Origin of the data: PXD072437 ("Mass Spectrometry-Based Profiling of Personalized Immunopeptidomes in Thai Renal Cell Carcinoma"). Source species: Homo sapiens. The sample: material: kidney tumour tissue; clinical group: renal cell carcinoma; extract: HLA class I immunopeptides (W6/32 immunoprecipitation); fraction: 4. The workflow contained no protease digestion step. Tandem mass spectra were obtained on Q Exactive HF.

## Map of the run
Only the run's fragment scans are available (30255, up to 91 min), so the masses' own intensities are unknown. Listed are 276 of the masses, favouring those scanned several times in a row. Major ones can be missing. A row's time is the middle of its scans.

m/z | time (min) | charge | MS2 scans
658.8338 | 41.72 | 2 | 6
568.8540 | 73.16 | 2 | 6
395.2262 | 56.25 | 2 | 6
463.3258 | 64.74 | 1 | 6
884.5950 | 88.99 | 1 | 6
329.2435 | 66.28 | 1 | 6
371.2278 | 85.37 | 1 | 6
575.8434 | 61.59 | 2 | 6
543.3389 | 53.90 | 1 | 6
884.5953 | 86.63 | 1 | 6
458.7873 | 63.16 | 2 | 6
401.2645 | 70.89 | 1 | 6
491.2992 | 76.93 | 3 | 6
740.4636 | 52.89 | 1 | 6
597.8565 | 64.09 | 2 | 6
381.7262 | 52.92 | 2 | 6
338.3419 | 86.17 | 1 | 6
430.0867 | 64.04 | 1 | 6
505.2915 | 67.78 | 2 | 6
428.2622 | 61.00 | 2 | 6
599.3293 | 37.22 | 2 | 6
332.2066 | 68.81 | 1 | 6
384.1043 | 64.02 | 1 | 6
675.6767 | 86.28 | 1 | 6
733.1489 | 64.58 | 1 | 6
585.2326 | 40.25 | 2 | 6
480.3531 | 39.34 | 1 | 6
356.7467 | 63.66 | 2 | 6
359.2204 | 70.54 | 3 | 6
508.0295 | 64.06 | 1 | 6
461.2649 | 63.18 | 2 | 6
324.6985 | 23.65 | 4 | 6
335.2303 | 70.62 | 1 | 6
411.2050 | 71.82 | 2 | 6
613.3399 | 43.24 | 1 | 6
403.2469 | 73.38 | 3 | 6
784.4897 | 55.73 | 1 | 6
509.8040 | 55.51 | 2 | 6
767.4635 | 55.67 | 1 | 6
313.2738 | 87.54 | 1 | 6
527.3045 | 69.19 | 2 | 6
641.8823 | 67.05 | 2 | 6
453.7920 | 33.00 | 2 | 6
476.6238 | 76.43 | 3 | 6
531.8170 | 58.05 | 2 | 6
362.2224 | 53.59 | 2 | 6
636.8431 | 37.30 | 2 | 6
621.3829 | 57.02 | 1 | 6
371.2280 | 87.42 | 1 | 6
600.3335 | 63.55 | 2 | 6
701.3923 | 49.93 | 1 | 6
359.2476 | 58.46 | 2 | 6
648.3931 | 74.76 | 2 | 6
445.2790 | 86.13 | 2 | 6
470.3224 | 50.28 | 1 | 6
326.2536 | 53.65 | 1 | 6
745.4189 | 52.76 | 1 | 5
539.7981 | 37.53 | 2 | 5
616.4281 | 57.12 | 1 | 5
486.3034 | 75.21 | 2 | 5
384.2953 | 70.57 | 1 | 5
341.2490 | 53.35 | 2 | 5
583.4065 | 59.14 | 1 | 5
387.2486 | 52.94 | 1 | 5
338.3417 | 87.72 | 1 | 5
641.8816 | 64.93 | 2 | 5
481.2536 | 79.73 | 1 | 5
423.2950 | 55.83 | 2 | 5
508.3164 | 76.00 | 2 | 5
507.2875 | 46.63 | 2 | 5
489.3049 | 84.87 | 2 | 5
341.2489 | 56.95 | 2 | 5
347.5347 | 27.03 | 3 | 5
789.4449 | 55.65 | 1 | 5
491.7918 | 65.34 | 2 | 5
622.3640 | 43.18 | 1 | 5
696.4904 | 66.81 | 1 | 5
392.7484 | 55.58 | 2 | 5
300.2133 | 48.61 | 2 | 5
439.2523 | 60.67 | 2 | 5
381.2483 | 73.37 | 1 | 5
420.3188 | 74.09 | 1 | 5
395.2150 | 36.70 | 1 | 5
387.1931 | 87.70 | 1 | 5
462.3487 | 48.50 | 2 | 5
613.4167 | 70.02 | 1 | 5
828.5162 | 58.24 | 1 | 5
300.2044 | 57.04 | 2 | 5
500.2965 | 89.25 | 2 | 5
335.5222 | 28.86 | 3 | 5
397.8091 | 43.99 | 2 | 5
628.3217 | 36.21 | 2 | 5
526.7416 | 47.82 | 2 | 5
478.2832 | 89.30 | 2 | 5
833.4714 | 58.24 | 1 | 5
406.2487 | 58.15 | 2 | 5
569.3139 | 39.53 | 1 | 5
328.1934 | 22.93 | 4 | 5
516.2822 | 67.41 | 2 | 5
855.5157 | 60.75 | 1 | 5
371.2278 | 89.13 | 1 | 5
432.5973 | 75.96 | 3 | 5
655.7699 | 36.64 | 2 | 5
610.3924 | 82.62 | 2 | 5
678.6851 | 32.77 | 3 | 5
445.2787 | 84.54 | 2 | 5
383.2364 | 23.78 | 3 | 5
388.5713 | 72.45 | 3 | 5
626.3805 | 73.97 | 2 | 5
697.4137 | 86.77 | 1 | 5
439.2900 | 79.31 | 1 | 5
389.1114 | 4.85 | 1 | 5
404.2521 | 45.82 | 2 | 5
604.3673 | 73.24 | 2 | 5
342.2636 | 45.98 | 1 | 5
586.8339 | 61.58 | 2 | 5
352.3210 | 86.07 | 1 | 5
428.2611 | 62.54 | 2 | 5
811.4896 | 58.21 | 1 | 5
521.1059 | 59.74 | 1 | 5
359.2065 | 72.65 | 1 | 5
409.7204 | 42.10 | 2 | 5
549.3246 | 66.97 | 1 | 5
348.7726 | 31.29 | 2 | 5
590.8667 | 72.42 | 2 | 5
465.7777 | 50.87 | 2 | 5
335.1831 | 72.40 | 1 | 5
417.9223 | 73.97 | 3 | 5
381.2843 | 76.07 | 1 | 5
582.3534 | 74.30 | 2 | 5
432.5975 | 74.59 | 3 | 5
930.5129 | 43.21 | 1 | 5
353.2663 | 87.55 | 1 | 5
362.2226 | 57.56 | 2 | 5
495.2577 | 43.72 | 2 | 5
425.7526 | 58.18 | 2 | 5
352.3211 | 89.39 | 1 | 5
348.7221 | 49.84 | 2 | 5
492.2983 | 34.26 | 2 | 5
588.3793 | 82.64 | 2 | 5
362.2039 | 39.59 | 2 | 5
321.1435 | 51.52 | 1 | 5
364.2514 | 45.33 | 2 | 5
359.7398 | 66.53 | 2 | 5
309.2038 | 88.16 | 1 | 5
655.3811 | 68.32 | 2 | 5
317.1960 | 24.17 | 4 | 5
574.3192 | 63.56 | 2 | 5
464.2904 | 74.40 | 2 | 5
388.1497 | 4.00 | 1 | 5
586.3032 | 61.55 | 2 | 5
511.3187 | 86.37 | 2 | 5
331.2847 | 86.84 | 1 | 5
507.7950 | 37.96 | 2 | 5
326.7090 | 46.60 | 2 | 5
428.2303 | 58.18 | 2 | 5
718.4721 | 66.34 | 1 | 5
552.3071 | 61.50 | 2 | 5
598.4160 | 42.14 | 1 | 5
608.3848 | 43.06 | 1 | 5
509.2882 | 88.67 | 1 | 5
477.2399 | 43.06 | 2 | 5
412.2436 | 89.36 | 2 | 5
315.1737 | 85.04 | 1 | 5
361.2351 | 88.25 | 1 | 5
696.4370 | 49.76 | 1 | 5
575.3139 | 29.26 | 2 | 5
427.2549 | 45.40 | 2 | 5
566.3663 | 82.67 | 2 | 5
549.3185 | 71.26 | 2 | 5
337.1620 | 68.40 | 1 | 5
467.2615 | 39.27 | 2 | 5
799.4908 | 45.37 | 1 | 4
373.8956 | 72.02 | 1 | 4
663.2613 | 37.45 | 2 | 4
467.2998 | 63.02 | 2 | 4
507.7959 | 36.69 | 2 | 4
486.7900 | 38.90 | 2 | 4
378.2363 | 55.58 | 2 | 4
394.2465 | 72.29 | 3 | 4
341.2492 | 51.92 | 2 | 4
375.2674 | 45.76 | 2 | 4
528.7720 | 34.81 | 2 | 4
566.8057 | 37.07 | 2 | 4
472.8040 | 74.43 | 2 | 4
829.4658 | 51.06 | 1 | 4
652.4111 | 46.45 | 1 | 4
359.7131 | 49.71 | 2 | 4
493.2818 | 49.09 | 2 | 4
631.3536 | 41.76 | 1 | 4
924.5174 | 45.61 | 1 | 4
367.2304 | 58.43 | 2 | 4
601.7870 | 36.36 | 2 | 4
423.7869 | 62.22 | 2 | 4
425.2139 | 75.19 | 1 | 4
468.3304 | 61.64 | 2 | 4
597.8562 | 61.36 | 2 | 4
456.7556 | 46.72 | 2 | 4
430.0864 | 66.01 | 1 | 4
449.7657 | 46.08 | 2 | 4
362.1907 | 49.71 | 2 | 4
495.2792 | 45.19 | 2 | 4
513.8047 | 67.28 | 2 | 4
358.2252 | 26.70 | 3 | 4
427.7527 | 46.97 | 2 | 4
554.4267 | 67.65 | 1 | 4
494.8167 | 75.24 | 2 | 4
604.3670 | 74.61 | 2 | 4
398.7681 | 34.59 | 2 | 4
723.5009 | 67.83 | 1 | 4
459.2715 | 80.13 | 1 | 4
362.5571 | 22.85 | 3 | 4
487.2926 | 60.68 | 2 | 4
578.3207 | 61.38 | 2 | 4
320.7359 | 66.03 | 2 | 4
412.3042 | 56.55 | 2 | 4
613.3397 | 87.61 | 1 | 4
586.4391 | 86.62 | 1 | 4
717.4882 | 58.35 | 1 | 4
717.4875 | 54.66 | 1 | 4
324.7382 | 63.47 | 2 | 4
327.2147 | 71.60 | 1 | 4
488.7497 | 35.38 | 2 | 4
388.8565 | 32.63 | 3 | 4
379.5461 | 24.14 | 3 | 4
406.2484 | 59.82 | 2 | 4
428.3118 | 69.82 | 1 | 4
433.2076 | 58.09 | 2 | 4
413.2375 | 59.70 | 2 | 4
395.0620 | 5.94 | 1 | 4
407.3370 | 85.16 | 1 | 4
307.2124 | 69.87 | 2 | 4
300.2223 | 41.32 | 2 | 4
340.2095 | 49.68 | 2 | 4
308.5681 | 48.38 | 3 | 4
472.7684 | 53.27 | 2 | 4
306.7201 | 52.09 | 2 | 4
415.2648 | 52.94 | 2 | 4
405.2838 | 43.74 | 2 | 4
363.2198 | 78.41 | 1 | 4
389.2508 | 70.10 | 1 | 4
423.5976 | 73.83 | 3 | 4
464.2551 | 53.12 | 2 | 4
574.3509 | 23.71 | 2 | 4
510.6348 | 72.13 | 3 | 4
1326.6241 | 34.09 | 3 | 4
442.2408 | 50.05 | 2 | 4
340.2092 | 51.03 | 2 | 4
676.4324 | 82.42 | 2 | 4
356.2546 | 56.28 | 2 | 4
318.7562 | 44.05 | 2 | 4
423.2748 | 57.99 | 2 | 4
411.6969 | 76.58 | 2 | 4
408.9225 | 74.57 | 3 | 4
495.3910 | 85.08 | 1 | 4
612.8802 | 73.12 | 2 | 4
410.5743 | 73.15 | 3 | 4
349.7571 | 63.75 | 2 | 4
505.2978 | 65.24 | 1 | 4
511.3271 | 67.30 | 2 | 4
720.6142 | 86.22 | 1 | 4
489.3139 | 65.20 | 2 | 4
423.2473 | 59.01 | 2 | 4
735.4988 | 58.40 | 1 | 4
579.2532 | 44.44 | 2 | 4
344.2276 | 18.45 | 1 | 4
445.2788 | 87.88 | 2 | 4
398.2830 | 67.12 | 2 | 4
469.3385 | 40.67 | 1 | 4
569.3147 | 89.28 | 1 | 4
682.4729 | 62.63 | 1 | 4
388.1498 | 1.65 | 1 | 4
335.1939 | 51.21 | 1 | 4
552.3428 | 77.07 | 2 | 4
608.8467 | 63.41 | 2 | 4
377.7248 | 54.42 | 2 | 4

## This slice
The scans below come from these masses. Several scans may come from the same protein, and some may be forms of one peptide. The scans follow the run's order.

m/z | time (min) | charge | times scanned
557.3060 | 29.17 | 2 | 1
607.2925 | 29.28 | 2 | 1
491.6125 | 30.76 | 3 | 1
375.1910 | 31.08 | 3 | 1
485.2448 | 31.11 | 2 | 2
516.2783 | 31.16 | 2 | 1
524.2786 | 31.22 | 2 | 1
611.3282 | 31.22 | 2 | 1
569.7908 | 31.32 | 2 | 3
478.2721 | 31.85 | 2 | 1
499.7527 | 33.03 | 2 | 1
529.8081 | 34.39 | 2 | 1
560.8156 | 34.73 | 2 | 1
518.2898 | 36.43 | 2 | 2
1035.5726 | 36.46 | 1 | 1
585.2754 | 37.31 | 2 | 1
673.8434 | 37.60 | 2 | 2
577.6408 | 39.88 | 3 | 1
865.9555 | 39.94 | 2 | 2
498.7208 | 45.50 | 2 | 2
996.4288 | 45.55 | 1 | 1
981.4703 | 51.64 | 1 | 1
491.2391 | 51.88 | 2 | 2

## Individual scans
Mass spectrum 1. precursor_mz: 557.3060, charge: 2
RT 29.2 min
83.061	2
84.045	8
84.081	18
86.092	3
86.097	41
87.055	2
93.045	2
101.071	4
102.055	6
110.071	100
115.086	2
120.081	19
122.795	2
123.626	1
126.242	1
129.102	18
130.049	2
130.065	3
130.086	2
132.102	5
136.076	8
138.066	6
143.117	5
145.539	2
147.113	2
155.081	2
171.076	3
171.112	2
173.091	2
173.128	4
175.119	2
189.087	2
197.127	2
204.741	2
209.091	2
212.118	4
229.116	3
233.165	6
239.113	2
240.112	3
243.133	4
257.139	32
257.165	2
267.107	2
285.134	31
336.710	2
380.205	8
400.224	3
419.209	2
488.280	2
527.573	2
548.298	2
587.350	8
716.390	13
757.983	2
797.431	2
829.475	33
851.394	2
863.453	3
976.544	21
Peptide call: HFLEVAREL
Est. probability: 0.99
Annotated peaks:
- 110.07: Imm-H
- 86.10: Imm-L/I
- 829.48: y7
- 257.14: a2
- 285.13: b2
- 976.54: y8
- 120.08: Imm-F
- 716.39: y6
- 84.05: Imm-E-H2O
- 380.21: b3-H2O
- 587.35: y5
- 102.06: Imm-E
- 143.12: internal VA-CO
- 132.10: y1
- 243.13: y2-H2O
- 229.12: internal EV
- 171.11: internal VA
- 548.30: p-H2O²⁺
- 488.28: y4

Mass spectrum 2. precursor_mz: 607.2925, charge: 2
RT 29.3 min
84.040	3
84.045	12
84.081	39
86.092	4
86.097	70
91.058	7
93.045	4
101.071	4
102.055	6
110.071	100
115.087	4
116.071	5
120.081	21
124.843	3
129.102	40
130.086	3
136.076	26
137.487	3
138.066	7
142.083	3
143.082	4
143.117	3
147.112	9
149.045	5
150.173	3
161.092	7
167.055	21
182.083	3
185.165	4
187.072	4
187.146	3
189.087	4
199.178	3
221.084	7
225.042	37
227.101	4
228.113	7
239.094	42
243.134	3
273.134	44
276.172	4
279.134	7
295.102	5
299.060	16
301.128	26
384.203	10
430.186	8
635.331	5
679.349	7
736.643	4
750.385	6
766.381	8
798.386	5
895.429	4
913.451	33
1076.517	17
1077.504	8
Peptide call: HYFSPFRPY
Est. probability: 0.99
Annotated peaks:
- 110.07: Imm-H
- 273.13: a2
- 913.45: y7
- 136.08: Imm-Y
- 301.13: b2
- 120.08: Imm-F
- 1076.52: y8
- 430.19: b3-H2O
- 766.38: y6
- 679.35: y5
- 279.13: y2
- 895.43: y7-H2O
- 182.08: y1

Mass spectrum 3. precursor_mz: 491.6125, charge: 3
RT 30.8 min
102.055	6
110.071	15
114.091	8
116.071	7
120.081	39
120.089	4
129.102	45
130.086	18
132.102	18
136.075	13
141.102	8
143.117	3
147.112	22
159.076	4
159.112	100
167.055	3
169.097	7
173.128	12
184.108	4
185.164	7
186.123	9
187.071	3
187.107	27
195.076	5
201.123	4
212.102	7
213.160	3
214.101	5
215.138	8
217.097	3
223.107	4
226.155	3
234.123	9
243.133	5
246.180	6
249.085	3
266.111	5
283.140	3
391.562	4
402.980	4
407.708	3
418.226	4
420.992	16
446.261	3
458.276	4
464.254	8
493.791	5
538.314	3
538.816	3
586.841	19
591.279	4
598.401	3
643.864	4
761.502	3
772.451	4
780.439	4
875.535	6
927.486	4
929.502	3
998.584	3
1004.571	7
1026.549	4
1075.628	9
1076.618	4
Peptide call: SVNPAENFRVLVK
Est. probability: 0.99
Annotated peaks:
- 159.11: a2
- 129.10: y1-H2O
- 120.08: Imm-F
- 187.11: b2
- 147.11: y1
- 586.84: y10²⁺
- 130.09: y1-NH3
- 1075.63: y9
- 1004.57: y8
- 169.10: b2-H2O
- 212.10: internal NP
- 185.16: internal VL-CO
- 102.06: Imm-E
- 246.18: y2
- 875.54: y7
- 493.79: y8-H2O²⁺
- 184.11: internal NP-CO
- 391.56: y10³⁺
- 643.86: y11²⁺
- 283.14: b3-H2O
- 213.16: internal VL
- 538.82: y9²⁺ isotope
- 761.50: y6
- 538.31: y9²⁺

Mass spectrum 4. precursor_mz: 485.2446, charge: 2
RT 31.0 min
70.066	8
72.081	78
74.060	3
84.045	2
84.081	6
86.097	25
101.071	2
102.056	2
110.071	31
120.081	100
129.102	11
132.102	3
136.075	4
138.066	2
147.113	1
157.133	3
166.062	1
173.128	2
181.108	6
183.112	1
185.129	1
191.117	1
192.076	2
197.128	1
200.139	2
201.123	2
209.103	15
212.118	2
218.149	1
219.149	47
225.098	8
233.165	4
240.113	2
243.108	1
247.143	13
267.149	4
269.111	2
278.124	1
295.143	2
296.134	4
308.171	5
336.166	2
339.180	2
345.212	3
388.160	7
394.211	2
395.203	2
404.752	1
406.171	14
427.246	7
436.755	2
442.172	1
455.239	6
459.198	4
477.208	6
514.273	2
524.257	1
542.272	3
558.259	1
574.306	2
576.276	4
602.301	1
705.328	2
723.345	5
Peptide call: VFFVAHSY
Est. probability: 0.99
Annotated peaks:
- 120.08: Imm-F
- 72.08: Imm-V
- 219.15: a2
- 110.07: Imm-H
- 209.10: internal AH
- 406.17: y3
- 247.14: b2
- 225.10: internal HS
- 388.16: y3-H2O
- 477.21: y4
- 181.11: internal AH-CO
- 455.24: internal FVAH
- 723.35: y6
- 308.17: internal VAH
- 296.13: internal AHS
- 459.20: y4-H2O
- 267.15: internal FF-CO
- 576.28: y5
- 136.08: Imm-Y
- 295.14: internal FF
- 269.11: y2
- 395.20: internal VAHS
- 705.33: y6-H2O
- 394.21: b3
- 278.12: internal AHS-H2O

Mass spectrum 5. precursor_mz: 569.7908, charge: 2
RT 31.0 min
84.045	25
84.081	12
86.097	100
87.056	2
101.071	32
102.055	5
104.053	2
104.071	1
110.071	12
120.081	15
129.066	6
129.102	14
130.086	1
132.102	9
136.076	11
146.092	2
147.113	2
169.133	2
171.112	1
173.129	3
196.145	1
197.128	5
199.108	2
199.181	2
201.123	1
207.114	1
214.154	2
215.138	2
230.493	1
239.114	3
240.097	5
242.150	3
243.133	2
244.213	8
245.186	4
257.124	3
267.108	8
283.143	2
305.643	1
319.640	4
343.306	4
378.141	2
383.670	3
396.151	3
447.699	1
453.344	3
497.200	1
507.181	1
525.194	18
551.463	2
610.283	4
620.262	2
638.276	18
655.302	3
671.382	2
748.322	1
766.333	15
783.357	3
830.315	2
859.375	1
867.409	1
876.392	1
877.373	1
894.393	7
Peptide call: HEEEIQQIL
Est. probability: 0.99
Annotated peaks:
- 86.10: Imm-L/I
- 101.07: Imm-Q
- 84.05: Imm-E-H2O
- 638.28: b5
- 525.19: b4
- 766.33: b6
- 110.07: Imm-H
- 132.10: y1
- 267.11: b2
- 894.39: b7
- 102.06: Imm-E
- 245.19: y2
- 610.28: a5
- 319.64: b5²⁺
- 239.11: a2
- 396.15: b3
- 257.12: internal QQ
- 242.15: internal IQ
- 383.67: b6²⁺
- 214.15: internal IQ-CO
- 378.14: b3-H2O
- 620.26: b5-H2O
- 243.13: internal EI
- 215.14: internal EI-CO
- 447.70: b7²⁺
- 507.18: b4-H2O
- 497.20: a4
- 748.32: b6-H2O
- 877.37: b7-NH3

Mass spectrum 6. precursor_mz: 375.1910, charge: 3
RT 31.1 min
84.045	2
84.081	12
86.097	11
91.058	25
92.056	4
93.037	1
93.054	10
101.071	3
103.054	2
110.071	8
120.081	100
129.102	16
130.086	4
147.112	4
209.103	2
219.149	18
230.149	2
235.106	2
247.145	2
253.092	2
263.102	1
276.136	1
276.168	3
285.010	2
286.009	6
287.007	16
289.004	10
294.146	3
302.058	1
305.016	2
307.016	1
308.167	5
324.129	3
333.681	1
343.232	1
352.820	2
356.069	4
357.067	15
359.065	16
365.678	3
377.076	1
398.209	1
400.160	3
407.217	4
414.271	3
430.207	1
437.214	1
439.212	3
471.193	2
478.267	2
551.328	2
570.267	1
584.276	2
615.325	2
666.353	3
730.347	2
Peptide call: FVFDHALM[Oxidation]K
Est. probability: 0.99
Annotated peaks:
- 120.08: Imm-F
- 219.15: a2
- 129.10: y1-H2O
- 84.08: Imm-K-NH3
- 86.10: Imm-L/I
- 110.07: Imm-H
- 308.17: y5²⁺
- 147.11: y1
- 407.22: y7-CH4SO²⁺
- 130.09: y1-NH3
- 276.17: y5-CH4SO²⁺
- 400.16: internal FDH
- 414.27: y4-CH4SO
- 324.13: internal DHA
- 439.21: y7²⁺
- 666.35: y6-CH4SO
- 294.15: y2
- 365.68: y6²⁺
- 209.10: internal HA
- 247.15: b2
- 478.27: y4
- 253.09: internal DH
- 235.11: internal FD-CO
- 471.19: internal FDHA
- 551.33: y5-CH4SO
- 230.15: y2-CH4SO
- 730.35: y6
- 615.33: y5
- 437.21: internal DHAL
- 263.10: internal FD
- 333.68: y6-CH4SO²⁺
- 343.23: y3-CH4SO
- 276.14: y2-H2O
- 430.21: y7-H2O²⁺

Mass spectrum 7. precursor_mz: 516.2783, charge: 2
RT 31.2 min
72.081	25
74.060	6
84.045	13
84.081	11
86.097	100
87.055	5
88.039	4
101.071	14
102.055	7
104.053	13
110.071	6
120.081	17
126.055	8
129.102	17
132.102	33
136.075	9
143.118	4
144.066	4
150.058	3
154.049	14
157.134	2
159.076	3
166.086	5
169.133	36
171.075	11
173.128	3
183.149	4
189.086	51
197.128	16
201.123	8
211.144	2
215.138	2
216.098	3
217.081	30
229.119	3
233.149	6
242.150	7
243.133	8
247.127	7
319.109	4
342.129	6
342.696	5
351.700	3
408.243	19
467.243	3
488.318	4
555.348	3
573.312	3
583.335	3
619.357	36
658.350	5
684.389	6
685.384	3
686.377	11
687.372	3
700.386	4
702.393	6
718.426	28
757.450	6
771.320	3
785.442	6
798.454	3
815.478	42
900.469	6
Peptide call: SEPVMRVTL
Est. probability: 0.90
Annotated peaks:
- 86.10: Imm-L/I
- 189.09: a2
- 815.48: y7
- 169.13: internal PV-CO
- 619.36: y5
- 132.10: y1
- 217.08: b2
- 718.43: y6
- 72.08: Imm-V
- 408.24: y7²⁺
- 197.13: internal PV
- 84.05: Imm-E-H2O
- 104.05: Imm-M
- 201.12: internal VT
- 102.06: Imm-E
- 74.06: Imm-T
- 233.15: y2
- 684.39: internal PVMRVT
- 488.32: y4
- 173.13: internal VT-CO
- 798.45: y7-NH3
- 583.34: internal PVMRV
- 215.14: y2-H2O

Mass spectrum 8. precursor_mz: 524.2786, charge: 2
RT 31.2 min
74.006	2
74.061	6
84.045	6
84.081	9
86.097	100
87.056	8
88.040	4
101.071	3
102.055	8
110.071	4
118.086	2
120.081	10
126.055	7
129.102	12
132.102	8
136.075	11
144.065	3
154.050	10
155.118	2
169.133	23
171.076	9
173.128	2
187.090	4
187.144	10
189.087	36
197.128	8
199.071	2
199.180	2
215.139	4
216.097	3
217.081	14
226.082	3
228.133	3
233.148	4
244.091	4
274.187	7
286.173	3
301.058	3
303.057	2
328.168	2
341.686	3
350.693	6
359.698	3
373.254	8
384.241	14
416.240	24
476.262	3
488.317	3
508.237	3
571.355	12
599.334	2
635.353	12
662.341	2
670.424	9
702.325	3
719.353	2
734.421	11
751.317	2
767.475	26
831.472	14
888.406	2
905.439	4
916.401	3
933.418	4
Compared with scan 7, this peptide measures about 16.00 Da heavier. The peaks in common include scan 7's b2, y1, y2 and y4. Shifted by that mass, divided by the ion's charge: that scan's y5 to 635.35, y6 to 734.42, y7 to 831.47, y7²⁺ to 416.24.
Peptide call: SEPVM[Oxidation]RVTL
Est. probability: 0.99
Annotated peaks:
- 86.10: Imm-L/I
- 189.09: a2
- 767.48: y7-CH4SO
- 416.24: y7²⁺
- 169.13: internal PV-CO
- 217.08: b2
- 831.47: y7
- 384.24: y7-CH4SO²⁺
- 635.35: y5
- 571.36: y5-CH4SO
- 734.42: y6
- 670.42: y6-CH4SO
- 132.10: y1
- 197.13: internal PV
- 102.06: Imm-E
- 84.05: Imm-E-H2O
- 74.06: Imm-T
- 233.15: y2
- 215.14: y2-H2O
- 488.32: y4
- 199.07: b2-H2O
- 599.33: internal PVM[Oxidation]RV

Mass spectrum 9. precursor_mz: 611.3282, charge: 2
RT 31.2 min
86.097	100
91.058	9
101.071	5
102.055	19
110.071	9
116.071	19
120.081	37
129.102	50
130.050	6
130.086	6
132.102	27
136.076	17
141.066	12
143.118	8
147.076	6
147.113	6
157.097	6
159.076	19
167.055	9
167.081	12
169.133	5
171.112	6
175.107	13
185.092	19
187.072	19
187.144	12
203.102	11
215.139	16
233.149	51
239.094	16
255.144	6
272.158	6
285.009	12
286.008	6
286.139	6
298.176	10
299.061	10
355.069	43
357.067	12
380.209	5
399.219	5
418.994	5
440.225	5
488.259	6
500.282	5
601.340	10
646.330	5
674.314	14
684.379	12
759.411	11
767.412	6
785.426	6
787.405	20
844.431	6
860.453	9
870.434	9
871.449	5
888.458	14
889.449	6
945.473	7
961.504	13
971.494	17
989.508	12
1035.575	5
Peptide call: GEPRYALTTTL
Est. probability: 0.99
Annotated peaks:
- 86.10: Imm-L/I
- 233.15: y2
- 132.10: y1
- 787.41: b7
- 187.07: b2
- 159.08: a2
- 102.06: Imm-E
- 136.08: Imm-Y
- 971.49: b9-H2O
- 215.14: y2-H2O
- 674.31: b6
- 888.46: b8
- 961.50: a9
- 989.51: b9
- 759.41: a7
- 870.43: b8-H2O
- 488.26: internal PRYA
- 646.33: a6
- 1035.58: y9
- 440.23: b4

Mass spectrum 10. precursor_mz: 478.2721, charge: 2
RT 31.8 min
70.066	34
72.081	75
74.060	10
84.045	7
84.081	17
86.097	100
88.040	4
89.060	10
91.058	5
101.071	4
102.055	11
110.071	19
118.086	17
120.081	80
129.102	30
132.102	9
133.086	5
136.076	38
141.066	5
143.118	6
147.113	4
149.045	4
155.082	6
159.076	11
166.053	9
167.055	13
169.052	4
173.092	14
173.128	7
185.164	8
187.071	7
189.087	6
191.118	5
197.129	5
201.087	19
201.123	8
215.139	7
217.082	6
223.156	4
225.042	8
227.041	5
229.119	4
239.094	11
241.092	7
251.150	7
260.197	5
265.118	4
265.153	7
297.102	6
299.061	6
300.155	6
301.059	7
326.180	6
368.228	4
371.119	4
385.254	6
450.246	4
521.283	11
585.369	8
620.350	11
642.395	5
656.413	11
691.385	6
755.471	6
Peptide call: HLQAAVAFV
Est. probability: 0.99
Annotated peaks:
- 86.10: Imm-L/I
- 120.08: Imm-F
- 72.08: Imm-V
- 110.07: Imm-H
- 118.09: y1
- 620.35: b6
- 521.28: b5
- 251.15: b2
- 265.15: y2
- 84.05: Imm-Q-NH3
- 691.39: b7
- 450.25: b4
- 101.07: Imm-Q
- 223.16: a2

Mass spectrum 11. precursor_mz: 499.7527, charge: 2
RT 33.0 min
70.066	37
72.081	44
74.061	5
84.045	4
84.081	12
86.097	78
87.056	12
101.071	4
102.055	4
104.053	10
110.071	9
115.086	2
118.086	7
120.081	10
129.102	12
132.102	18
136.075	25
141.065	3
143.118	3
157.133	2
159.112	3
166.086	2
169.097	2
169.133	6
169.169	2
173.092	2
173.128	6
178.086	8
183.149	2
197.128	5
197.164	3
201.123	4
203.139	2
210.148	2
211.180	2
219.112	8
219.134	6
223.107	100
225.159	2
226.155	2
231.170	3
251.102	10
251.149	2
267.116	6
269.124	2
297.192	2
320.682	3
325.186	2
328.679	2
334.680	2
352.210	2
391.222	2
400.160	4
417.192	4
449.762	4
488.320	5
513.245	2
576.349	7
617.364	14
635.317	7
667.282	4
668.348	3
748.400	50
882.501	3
Peptide call: SYMERLSL
Est. probability: 0.99
Annotated peaks:
- 223.11: a2
- 86.10: Imm-L/I
- 748.40: y6
- 136.08: Imm-Y
- 132.10: y1
- 617.36: y5
- 104.05: Imm-M
- 251.10: b2
- 219.13: y2
- 488.32: y4
- 102.06: Imm-E
- 84.05: Imm-E-H2O
- 667.28: b5
- 417.19: internal MER
- 201.12: y2-H2O

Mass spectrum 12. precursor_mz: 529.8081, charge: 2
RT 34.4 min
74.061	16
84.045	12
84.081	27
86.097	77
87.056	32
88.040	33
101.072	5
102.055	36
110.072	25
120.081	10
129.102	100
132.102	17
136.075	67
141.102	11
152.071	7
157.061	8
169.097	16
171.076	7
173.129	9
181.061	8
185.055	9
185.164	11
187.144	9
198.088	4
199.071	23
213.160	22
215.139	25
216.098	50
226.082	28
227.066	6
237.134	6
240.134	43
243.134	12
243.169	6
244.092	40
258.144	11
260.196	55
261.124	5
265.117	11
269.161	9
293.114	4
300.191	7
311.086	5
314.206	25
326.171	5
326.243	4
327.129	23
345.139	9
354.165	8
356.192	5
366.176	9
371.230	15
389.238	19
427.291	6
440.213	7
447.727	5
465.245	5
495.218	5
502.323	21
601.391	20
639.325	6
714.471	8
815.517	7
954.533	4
Peptide call: NETLVIEKL
Est. probability: 0.99
Annotated peaks:
- 86.10: Imm-L/I
- 260.20: y2
- 216.10: a2
- 244.09: b2
- 102.06: Imm-E
- 87.06: a1
- 226.08: b2-H2O
- 84.08: Imm-K-NH3
- 314.21: internal TLV
- 327.13: b3-H2O
- 502.32: y4
- 601.39: y5
- 389.24: y3
- 132.10: y1
- 74.06: Imm-T
- 371.23: y3-H2O
- 84.05: Imm-E-H2O
- 345.14: b3
- 714.47: y6
- 440.21: b4-H2O
- 815.52: y7
- 427.29: internal TLVI
- 227.07: b2-NH3
- 243.17: y2-NH3
- 326.24: internal LVI

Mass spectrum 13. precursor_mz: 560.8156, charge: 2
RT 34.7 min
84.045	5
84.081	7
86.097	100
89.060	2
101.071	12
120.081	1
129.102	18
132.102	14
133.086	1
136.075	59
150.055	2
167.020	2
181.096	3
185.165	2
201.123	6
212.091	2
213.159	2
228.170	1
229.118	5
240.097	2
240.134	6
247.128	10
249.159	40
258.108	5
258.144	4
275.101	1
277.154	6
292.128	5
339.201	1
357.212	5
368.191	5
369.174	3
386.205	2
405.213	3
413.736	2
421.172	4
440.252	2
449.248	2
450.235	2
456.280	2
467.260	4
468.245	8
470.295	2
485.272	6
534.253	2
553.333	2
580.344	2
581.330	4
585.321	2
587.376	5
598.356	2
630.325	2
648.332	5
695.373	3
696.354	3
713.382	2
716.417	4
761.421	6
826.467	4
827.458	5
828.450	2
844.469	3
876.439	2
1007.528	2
Peptide call: IYQEKVLDL
Est. probability: 0.99
Annotated peaks:
- 86.10: Imm-L/I
- 136.08: Imm-Y
- 249.16: a2
- 132.10: y1
- 101.07: Imm-Q
- 247.13: y2
- 84.08: Imm-K-NH3
- 761.42: b6
- 277.15: b2
- 485.27: internal QEKV
- 240.13: internal EK-H2O
- 258.11: internal QE
- 587.38: y5
- 229.12: y2-H2O
- 84.05: Imm-E-H2O
- 292.13: internal YQ
- 368.19: internal QEK-H2O
- 357.21: internal EKV
- 421.17: internal YQE
- 716.42: y6
- 826.47: y7-H2O
- 258.14: internal EK
- 405.21: b3
- 844.47: y7
- 240.10: internal QE-H2O
- 470.30: internal EKVL
- 386.21: internal QEK
- 185.17: internal VL-CO
- 413.74: y7-H2O²⁺
- 534.25: b4
- 213.16: internal VL
- 456.28: internal KVLD
- 1007.53: y8
- 339.20: internal EKV-H2O
- 228.17: internal KV

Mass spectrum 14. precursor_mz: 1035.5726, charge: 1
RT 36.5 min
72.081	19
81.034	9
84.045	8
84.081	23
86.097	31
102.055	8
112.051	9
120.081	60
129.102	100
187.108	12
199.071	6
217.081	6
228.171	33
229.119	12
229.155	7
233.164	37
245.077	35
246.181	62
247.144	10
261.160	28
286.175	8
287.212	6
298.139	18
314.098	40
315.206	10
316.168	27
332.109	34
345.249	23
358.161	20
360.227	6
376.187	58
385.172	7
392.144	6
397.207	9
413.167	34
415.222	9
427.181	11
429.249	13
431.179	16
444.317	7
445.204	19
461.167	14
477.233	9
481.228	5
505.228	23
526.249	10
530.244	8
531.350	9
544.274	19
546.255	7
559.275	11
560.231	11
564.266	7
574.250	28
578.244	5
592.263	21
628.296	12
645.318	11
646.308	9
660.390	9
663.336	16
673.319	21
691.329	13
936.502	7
Peptide call: FLDESVVKV
Est. probability: 0.99
Annotated peaks:
- 246.18: y2
- 120.08: Imm-F
- 376.19: b3
- 314.10: internal DES-H2O
- 233.16: a2
- 332.11: internal DES
- 228.17: y2-H2O
- 86.10: Imm-L/I
- 574.25: b5-H2O
- 261.16: b2
- 84.08: Imm-K-NH3
- 505.23: b4
- 345.25: y3
- 592.26: b5
- 673.32: b6-H2O
- 358.16: internal LDE
- 72.08: Imm-V
- 431.18: internal DESV
- 663.34: a6
- 691.33: b6
- 531.35: y5
- 477.23: a4
- 660.39: y6
- 102.06: Imm-E
- 286.18: internal SVV
- 84.05: Imm-E-H2O
- 444.32: y4
- 564.27: a5

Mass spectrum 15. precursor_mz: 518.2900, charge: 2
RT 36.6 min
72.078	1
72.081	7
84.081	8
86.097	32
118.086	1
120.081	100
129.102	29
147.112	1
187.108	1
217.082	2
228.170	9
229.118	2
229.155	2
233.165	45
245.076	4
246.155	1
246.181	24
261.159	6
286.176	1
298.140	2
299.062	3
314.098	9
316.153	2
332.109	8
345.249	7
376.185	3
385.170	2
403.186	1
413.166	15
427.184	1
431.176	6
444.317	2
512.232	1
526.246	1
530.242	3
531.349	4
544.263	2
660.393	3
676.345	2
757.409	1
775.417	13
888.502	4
The same neutral mass as scan 14, at another charge and at about the same time. Shared peaks include that scan's b2, b3, y2, y3, y4, y5 and y6.
Peptide call: FLDESVVKV
Est. probability: 0.99
Annotated peaks:
- 120.08: Imm-F
- 233.17: a2
- 86.10: Imm-L/I
- 246.18: y2
- 775.42: y7
- 228.17: y2-H2O
- 314.10: internal DES-H2O
- 332.11: internal DES
- 84.08: Imm-K-NH3
- 345.25: y3
- 72.08: Imm-V
- 261.16: b2
- 431.18: internal DESV
- 245.08: internal DE
- 531.35: y5
- 888.50: y8
- 660.39: y6
- 376.19: b3
- 229.16: y2-NH3
- 229.12: internal LD
- 217.08: internal ES
- 444.32: y4
- 187.11: internal SV
- 118.09: y1
- 286.18: internal SVV
- 757.41: y7-H2O

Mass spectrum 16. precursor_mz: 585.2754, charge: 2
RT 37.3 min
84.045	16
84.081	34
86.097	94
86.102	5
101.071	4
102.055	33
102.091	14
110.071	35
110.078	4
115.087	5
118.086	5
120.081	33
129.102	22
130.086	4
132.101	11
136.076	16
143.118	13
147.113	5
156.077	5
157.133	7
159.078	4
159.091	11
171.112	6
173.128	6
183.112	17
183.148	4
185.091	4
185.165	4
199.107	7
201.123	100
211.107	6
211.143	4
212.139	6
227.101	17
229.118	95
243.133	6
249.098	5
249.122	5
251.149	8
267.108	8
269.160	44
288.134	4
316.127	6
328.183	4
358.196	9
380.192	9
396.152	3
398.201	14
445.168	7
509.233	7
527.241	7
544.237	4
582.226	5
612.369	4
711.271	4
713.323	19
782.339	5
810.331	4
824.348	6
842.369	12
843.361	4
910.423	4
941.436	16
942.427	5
Peptide call: VEVEWEEHL
Est. probability: 0.99
Annotated peaks:
- 201.12: a2
- 229.12: b2
- 86.10: Imm-L/I
- 269.16: y2
- 110.07: Imm-H
- 102.06: Imm-E
- 713.32: y5
- 941.44: y7
- 84.05: Imm-E-H2O
- 398.20: y3
- 842.37: y6
- 159.09: Imm-W
- 132.10: y1
- 380.19: y3-H2O
- 267.11: internal EH
- 251.15: y2-H2O
- 527.24: y4
- 445.17: internal EWE
- 509.23: y4-H2O
- 211.11: b2-H2O
- 824.35: y6-H2O
- 316.13: internal EW
- 582.23: internal WEEH
- 249.10: internal EH-H2O
- 328.18: b3
- 288.13: internal EW-CO
- 544.24: internal EVEW
- 396.15: internal EEH

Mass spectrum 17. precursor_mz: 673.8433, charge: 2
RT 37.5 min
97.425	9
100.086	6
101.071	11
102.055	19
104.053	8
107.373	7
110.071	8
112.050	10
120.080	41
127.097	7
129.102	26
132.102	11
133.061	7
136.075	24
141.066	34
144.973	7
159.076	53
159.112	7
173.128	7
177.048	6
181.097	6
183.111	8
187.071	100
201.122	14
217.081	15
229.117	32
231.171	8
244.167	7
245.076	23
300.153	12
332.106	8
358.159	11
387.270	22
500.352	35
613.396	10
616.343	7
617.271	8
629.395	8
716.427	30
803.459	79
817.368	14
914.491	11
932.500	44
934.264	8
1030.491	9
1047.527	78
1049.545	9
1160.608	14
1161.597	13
Peptide call: GEIDESSELRVL
Est. probability: 0.99
Annotated peaks:
- 187.07: b2
- 803.46: y7
- 1047.53: y9
- 159.08: a2
- 932.50: y8
- 500.35: y4
- 229.12: internal ID
- 716.43: y6
- 245.08: internal DE
- 387.27: y3
- 102.06: Imm-E
- 217.08: internal ES
- 201.12: internal ID-CO
- 1160.61: y10
- 300.15: b3
- 914.49: y8-H2O
- 358.16: internal EID
- 132.10: y1
- 1030.49: y9-NH3
- 231.17: y2
- 332.11: internal DES
- 629.40: y5

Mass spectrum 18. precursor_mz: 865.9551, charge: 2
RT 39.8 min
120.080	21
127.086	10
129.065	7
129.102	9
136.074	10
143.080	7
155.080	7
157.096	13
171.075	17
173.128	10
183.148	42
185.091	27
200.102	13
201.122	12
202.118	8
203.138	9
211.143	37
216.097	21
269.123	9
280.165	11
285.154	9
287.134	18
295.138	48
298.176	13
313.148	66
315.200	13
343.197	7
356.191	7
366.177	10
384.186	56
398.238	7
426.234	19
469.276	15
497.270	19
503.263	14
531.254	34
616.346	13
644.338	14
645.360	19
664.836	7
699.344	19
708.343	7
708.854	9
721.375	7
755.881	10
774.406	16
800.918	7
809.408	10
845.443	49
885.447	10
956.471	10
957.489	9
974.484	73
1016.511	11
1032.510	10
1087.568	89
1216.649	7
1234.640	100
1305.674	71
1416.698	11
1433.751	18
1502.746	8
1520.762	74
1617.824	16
Peptide call: IPSQAFLEAERAQSIA
Est. probability: 0.99
Annotated peaks:
- 1234.64: y11
- 1087.57: y10
- 1520.76: y14
- 974.48: y9
- 1305.67: y12
- 313.15: internal PSQ
- 384.19: internal PSQA
- 845.44: y8
- 295.14: internal PSQ-H2O
- 183.15: a2
- 211.14: b2
- 531.25: internal PSQAF
- 185.09: internal PS
- 120.08: Imm-F
- 216.10: internal SQ
- 645.36: y6
- 426.23: b4
- 497.27: b5
- 1433.75: y13
- 287.13: internal SQA
- 1617.82: y15
- 774.41: y7
- 469.28: a5
- 644.34: b6
- 200.10: internal QA
- 298.18: b3
- 157.10: internal PS-CO
- 616.35: a6
- 201.12: internal SI
- 280.17: b3-H2O
- 1416.70: y13-NH3
- 809.41: y15²⁺
- 173.13: internal SI-CO
- 956.47: y9-H2O
- 755.88: b14-H2O²⁺
- 708.85: y13-NH3²⁺
- 269.12: internal SQA-H2O
- 957.49: b9
- 203.14: y2
- 1502.75: y14-H2O
- 721.38: b13²⁺
- 398.24: a4

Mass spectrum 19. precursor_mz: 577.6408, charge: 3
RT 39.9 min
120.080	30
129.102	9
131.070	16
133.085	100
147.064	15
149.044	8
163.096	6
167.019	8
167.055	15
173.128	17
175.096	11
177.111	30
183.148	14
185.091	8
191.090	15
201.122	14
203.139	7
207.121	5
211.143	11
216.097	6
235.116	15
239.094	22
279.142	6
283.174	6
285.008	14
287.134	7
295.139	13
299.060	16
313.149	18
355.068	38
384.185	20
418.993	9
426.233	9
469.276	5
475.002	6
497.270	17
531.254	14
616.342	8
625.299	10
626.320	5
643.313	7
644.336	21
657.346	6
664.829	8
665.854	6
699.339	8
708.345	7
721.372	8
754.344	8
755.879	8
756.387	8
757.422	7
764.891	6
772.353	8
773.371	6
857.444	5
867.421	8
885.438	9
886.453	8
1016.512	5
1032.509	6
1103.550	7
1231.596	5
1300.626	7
The same neutral mass as scan 18, at another charge and at about the same time. The peaks in common include scan 18's b2, b4, b5, b6, b13²⁺ and y2.
Peptide call: IPSQAFLEAERAQSIA
Est. probability: 0.99
Annotated peaks:
- 120.08: Imm-F
- 644.34: b6
- 384.19: internal PSQA
- 313.15: internal PSQ
- 497.27: b5
- 183.15: a2
- 531.25: internal PSQAF
- 295.14: internal PSQ-H2O
- 211.14: b2
- 426.23: b4
- 756.39: b14-H2O²⁺ isotope
- 616.34: a6
- 755.88: b14-H2O²⁺
- 721.37: b13²⁺
- 757.42: b7
- 203.14: y2
- 287.13: internal SQA
- 657.35: b12²⁺
- 764.89: b14²⁺
- 469.28: a5
- 626.32: b6-H2O

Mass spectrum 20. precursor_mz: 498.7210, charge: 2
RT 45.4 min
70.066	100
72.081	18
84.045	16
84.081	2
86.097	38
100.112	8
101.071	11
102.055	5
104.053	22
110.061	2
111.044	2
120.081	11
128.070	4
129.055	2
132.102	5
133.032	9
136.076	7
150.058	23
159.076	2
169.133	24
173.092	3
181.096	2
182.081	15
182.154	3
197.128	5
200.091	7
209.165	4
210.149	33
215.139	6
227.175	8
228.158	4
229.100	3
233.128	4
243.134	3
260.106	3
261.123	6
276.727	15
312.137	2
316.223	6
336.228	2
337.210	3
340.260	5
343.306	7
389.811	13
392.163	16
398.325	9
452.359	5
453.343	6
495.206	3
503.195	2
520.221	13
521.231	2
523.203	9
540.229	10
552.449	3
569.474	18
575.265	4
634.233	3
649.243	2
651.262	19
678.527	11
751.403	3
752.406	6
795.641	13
Peptide call: MPYMQPVM
Est. probability: 0.95
Annotated peaks:
- 70.07: Imm-P
- 150.06: y1
- 104.05: Imm-M
- 651.26: b5
- 72.08: Imm-V
- 392.16: b3
- 84.05: Imm-Q-NH3
- 520.22: internal PYMQ
- 101.07: Imm-Q
- 523.20: b4
- 136.08: Imm-Y
- 229.10: b2
- 634.23: b5-NH3
- 495.21: a4

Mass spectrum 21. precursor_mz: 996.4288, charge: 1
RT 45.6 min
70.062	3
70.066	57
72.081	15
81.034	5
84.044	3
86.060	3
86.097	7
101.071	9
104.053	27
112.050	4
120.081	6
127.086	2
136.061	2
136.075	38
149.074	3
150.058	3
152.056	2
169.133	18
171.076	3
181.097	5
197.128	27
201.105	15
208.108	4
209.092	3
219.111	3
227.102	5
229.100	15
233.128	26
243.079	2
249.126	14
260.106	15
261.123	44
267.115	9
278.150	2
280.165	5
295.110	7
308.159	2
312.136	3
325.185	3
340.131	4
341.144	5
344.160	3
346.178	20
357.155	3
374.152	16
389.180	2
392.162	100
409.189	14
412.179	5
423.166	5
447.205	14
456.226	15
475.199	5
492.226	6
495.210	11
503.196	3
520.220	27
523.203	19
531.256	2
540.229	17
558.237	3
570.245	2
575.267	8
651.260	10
The same neutral mass as scan 20, at another charge and at about the same time. Recurring here: that scan's b2, b3, b4, b5 and y1.
Peptide call: MPYMQPVM
Est. probability: 0.90
Annotated peaks:
- 392.16: b3
- 70.07: Imm-P
- 261.12: internal PY
- 136.08: Imm-Y
- 104.05: Imm-M
- 520.22: internal PYMQ
- 197.13: internal PV
- 233.13: internal PY-CO
- 346.18: y3
- 523.20: b4
- 169.13: internal PV-CO
- 260.11: internal MQ
- 72.08: Imm-V
- 456.23: y4-H2O
- 201.11: a2
- 229.10: b2
- 249.13: y2
- 495.21: a4
- 651.26: b5
- 101.07: Imm-Q
- 267.12: internal YM-CO
- 295.11: internal YM
- 423.17: internal YMQ
- 84.04: Imm-Q-NH3
- 325.19: internal QPV
- 357.16: internal MQP
- 150.06: y1

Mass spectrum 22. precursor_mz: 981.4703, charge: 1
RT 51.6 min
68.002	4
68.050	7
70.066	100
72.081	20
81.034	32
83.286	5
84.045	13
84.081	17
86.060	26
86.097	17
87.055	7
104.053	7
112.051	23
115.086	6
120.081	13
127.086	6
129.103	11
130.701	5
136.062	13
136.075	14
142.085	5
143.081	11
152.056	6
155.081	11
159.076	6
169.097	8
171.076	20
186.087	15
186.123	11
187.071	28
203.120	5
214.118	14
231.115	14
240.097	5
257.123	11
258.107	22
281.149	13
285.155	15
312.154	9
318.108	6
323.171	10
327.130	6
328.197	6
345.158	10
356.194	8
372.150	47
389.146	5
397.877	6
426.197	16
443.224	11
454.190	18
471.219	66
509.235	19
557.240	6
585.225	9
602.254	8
Peptide call: DAANVMVYV
Est. probability: 0.98
Annotated peaks:
- 471.22: b5
- 372.15: b4
- 187.07: b2
- 258.11: b3
- 72.08: Imm-V
- 454.19: b5-NH3
- 285.16: internal ANV
- 136.08: Imm-Y
- 281.15: y2
- 257.12: internal AAN
- 443.22: a5
- 345.16: internal NVM
- 585.23: b6-NH3
- 602.25: b6
- 356.19: internal AANV
- 87.06: Imm-N
- 104.05: Imm-M
- 159.08: a2

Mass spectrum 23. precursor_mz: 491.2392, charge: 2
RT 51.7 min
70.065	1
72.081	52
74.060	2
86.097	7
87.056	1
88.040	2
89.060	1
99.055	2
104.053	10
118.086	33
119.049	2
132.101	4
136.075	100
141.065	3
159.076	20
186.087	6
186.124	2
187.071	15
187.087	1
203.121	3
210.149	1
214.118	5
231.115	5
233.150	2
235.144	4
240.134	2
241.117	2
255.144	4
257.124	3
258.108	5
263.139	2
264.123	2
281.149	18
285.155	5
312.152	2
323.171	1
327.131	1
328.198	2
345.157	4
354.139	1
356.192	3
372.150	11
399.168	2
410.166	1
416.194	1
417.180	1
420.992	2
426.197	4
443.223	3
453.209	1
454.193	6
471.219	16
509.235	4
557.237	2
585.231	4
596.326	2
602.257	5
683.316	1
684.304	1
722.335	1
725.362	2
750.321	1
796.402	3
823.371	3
The same neutral mass as scan 22, in a different charge state and at about the same time. The peaks in common include that scan's b2, b3, b4, b5, b6 and y2.
Peptide call: DAANVMVYV
Est. probability: 0.99
Annotated peaks:
- 136.08: Imm-Y
- 72.08: Imm-V
- 118.09: y1
- 159.08: a2
- 281.15: y2
- 471.22: b5
- 187.07: b2
- 372.15: b4
- 104.05: Imm-M
- 186.09: internal AN
- 454.19: b5-NH3
- 258.11: b3
- 214.12: internal NV
- 602.26: b6
- 285.16: internal ANV
- 231.12: internal VM
- 585.23: b6-NH3
- 345.16: internal NVM
- 257.12: internal AAN
- 203.12: internal VM-CO
- 443.22: a5
- 356.19: internal AANV
- 186.12: internal NV-CO
- 263.14: y2-H2O
- 88.04: a1
- 683.32: b7-H2O
- 416.19: internal ANVM
- 684.30: b7-NH3
- 354.14: b4-H2O
- 87.06: Imm-N
- 453.21: b5-H2O

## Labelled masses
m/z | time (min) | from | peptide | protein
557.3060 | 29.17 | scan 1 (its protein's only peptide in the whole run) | HFLEVAREL | HELZ2 (rests on one peptide)
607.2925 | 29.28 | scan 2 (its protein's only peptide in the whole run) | HYFSPFRPY | SRSF9 (rests on one peptide)
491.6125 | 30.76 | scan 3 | SVNPAENFRVLVK | XRCC5
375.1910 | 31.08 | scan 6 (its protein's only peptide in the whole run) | FVFDHALM[Oxidation]K | SC5D (rests on one peptide)
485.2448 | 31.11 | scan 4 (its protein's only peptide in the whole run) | VFFVAHSY | ARB2A (rests on one peptide)
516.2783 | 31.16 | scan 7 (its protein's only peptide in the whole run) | SEPVMRVTL | STON2 (rests on one peptide)
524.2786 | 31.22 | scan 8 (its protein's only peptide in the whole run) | SEPVM[Oxidation]RVTL | STON2 (rests on one peptide)
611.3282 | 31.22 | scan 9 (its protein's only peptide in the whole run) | GEPRYALTTTL | MYG1 (rests on one peptide)
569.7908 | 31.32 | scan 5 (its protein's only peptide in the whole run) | HEEEIQQIL | FAM184A (rests on one peptide)
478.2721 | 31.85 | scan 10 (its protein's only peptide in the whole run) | HLQAAVAFV | IMP3 (rests on one peptide)
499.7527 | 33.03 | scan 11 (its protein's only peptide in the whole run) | SYMERLSL | NAIP (rests on one peptide)
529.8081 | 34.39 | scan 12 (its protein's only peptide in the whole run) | NETLVIEKL | ETAA1 (rests on one peptide)
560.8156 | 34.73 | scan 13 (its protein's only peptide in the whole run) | IYQEKVLDL | KIF22 (rests on one peptide)
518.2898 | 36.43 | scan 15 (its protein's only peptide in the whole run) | FLDESVVKV | FMO1 (rests on one peptide)
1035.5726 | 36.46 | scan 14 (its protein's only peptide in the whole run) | FLDESVVKV | FMO1 (rests on one peptide)
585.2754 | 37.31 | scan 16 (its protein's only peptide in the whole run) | VEVEWEEHL | ISG20L2 (rests on one peptide)
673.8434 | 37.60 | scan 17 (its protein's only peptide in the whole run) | GEIDESSELRVL | PKN2 (rests on one peptide)
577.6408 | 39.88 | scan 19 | IPSQAFLEAERAQSIA | SPARCL1
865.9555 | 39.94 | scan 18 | IPSQAFLEAERAQSIA | SPARCL1
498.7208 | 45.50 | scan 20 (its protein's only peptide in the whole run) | MPYMQPVM | KLHL9 (or a close relative) (rests on one peptide)
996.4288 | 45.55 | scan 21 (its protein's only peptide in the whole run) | MPYMQPVM | KLHL9 (or a close relative) (rests on one peptide)
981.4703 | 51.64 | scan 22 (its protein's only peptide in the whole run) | DAANVMVYV | KDM3A (rests on one peptide)
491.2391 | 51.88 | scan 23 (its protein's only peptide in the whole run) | DAANVMVYV | KDM3A (rests on one peptide)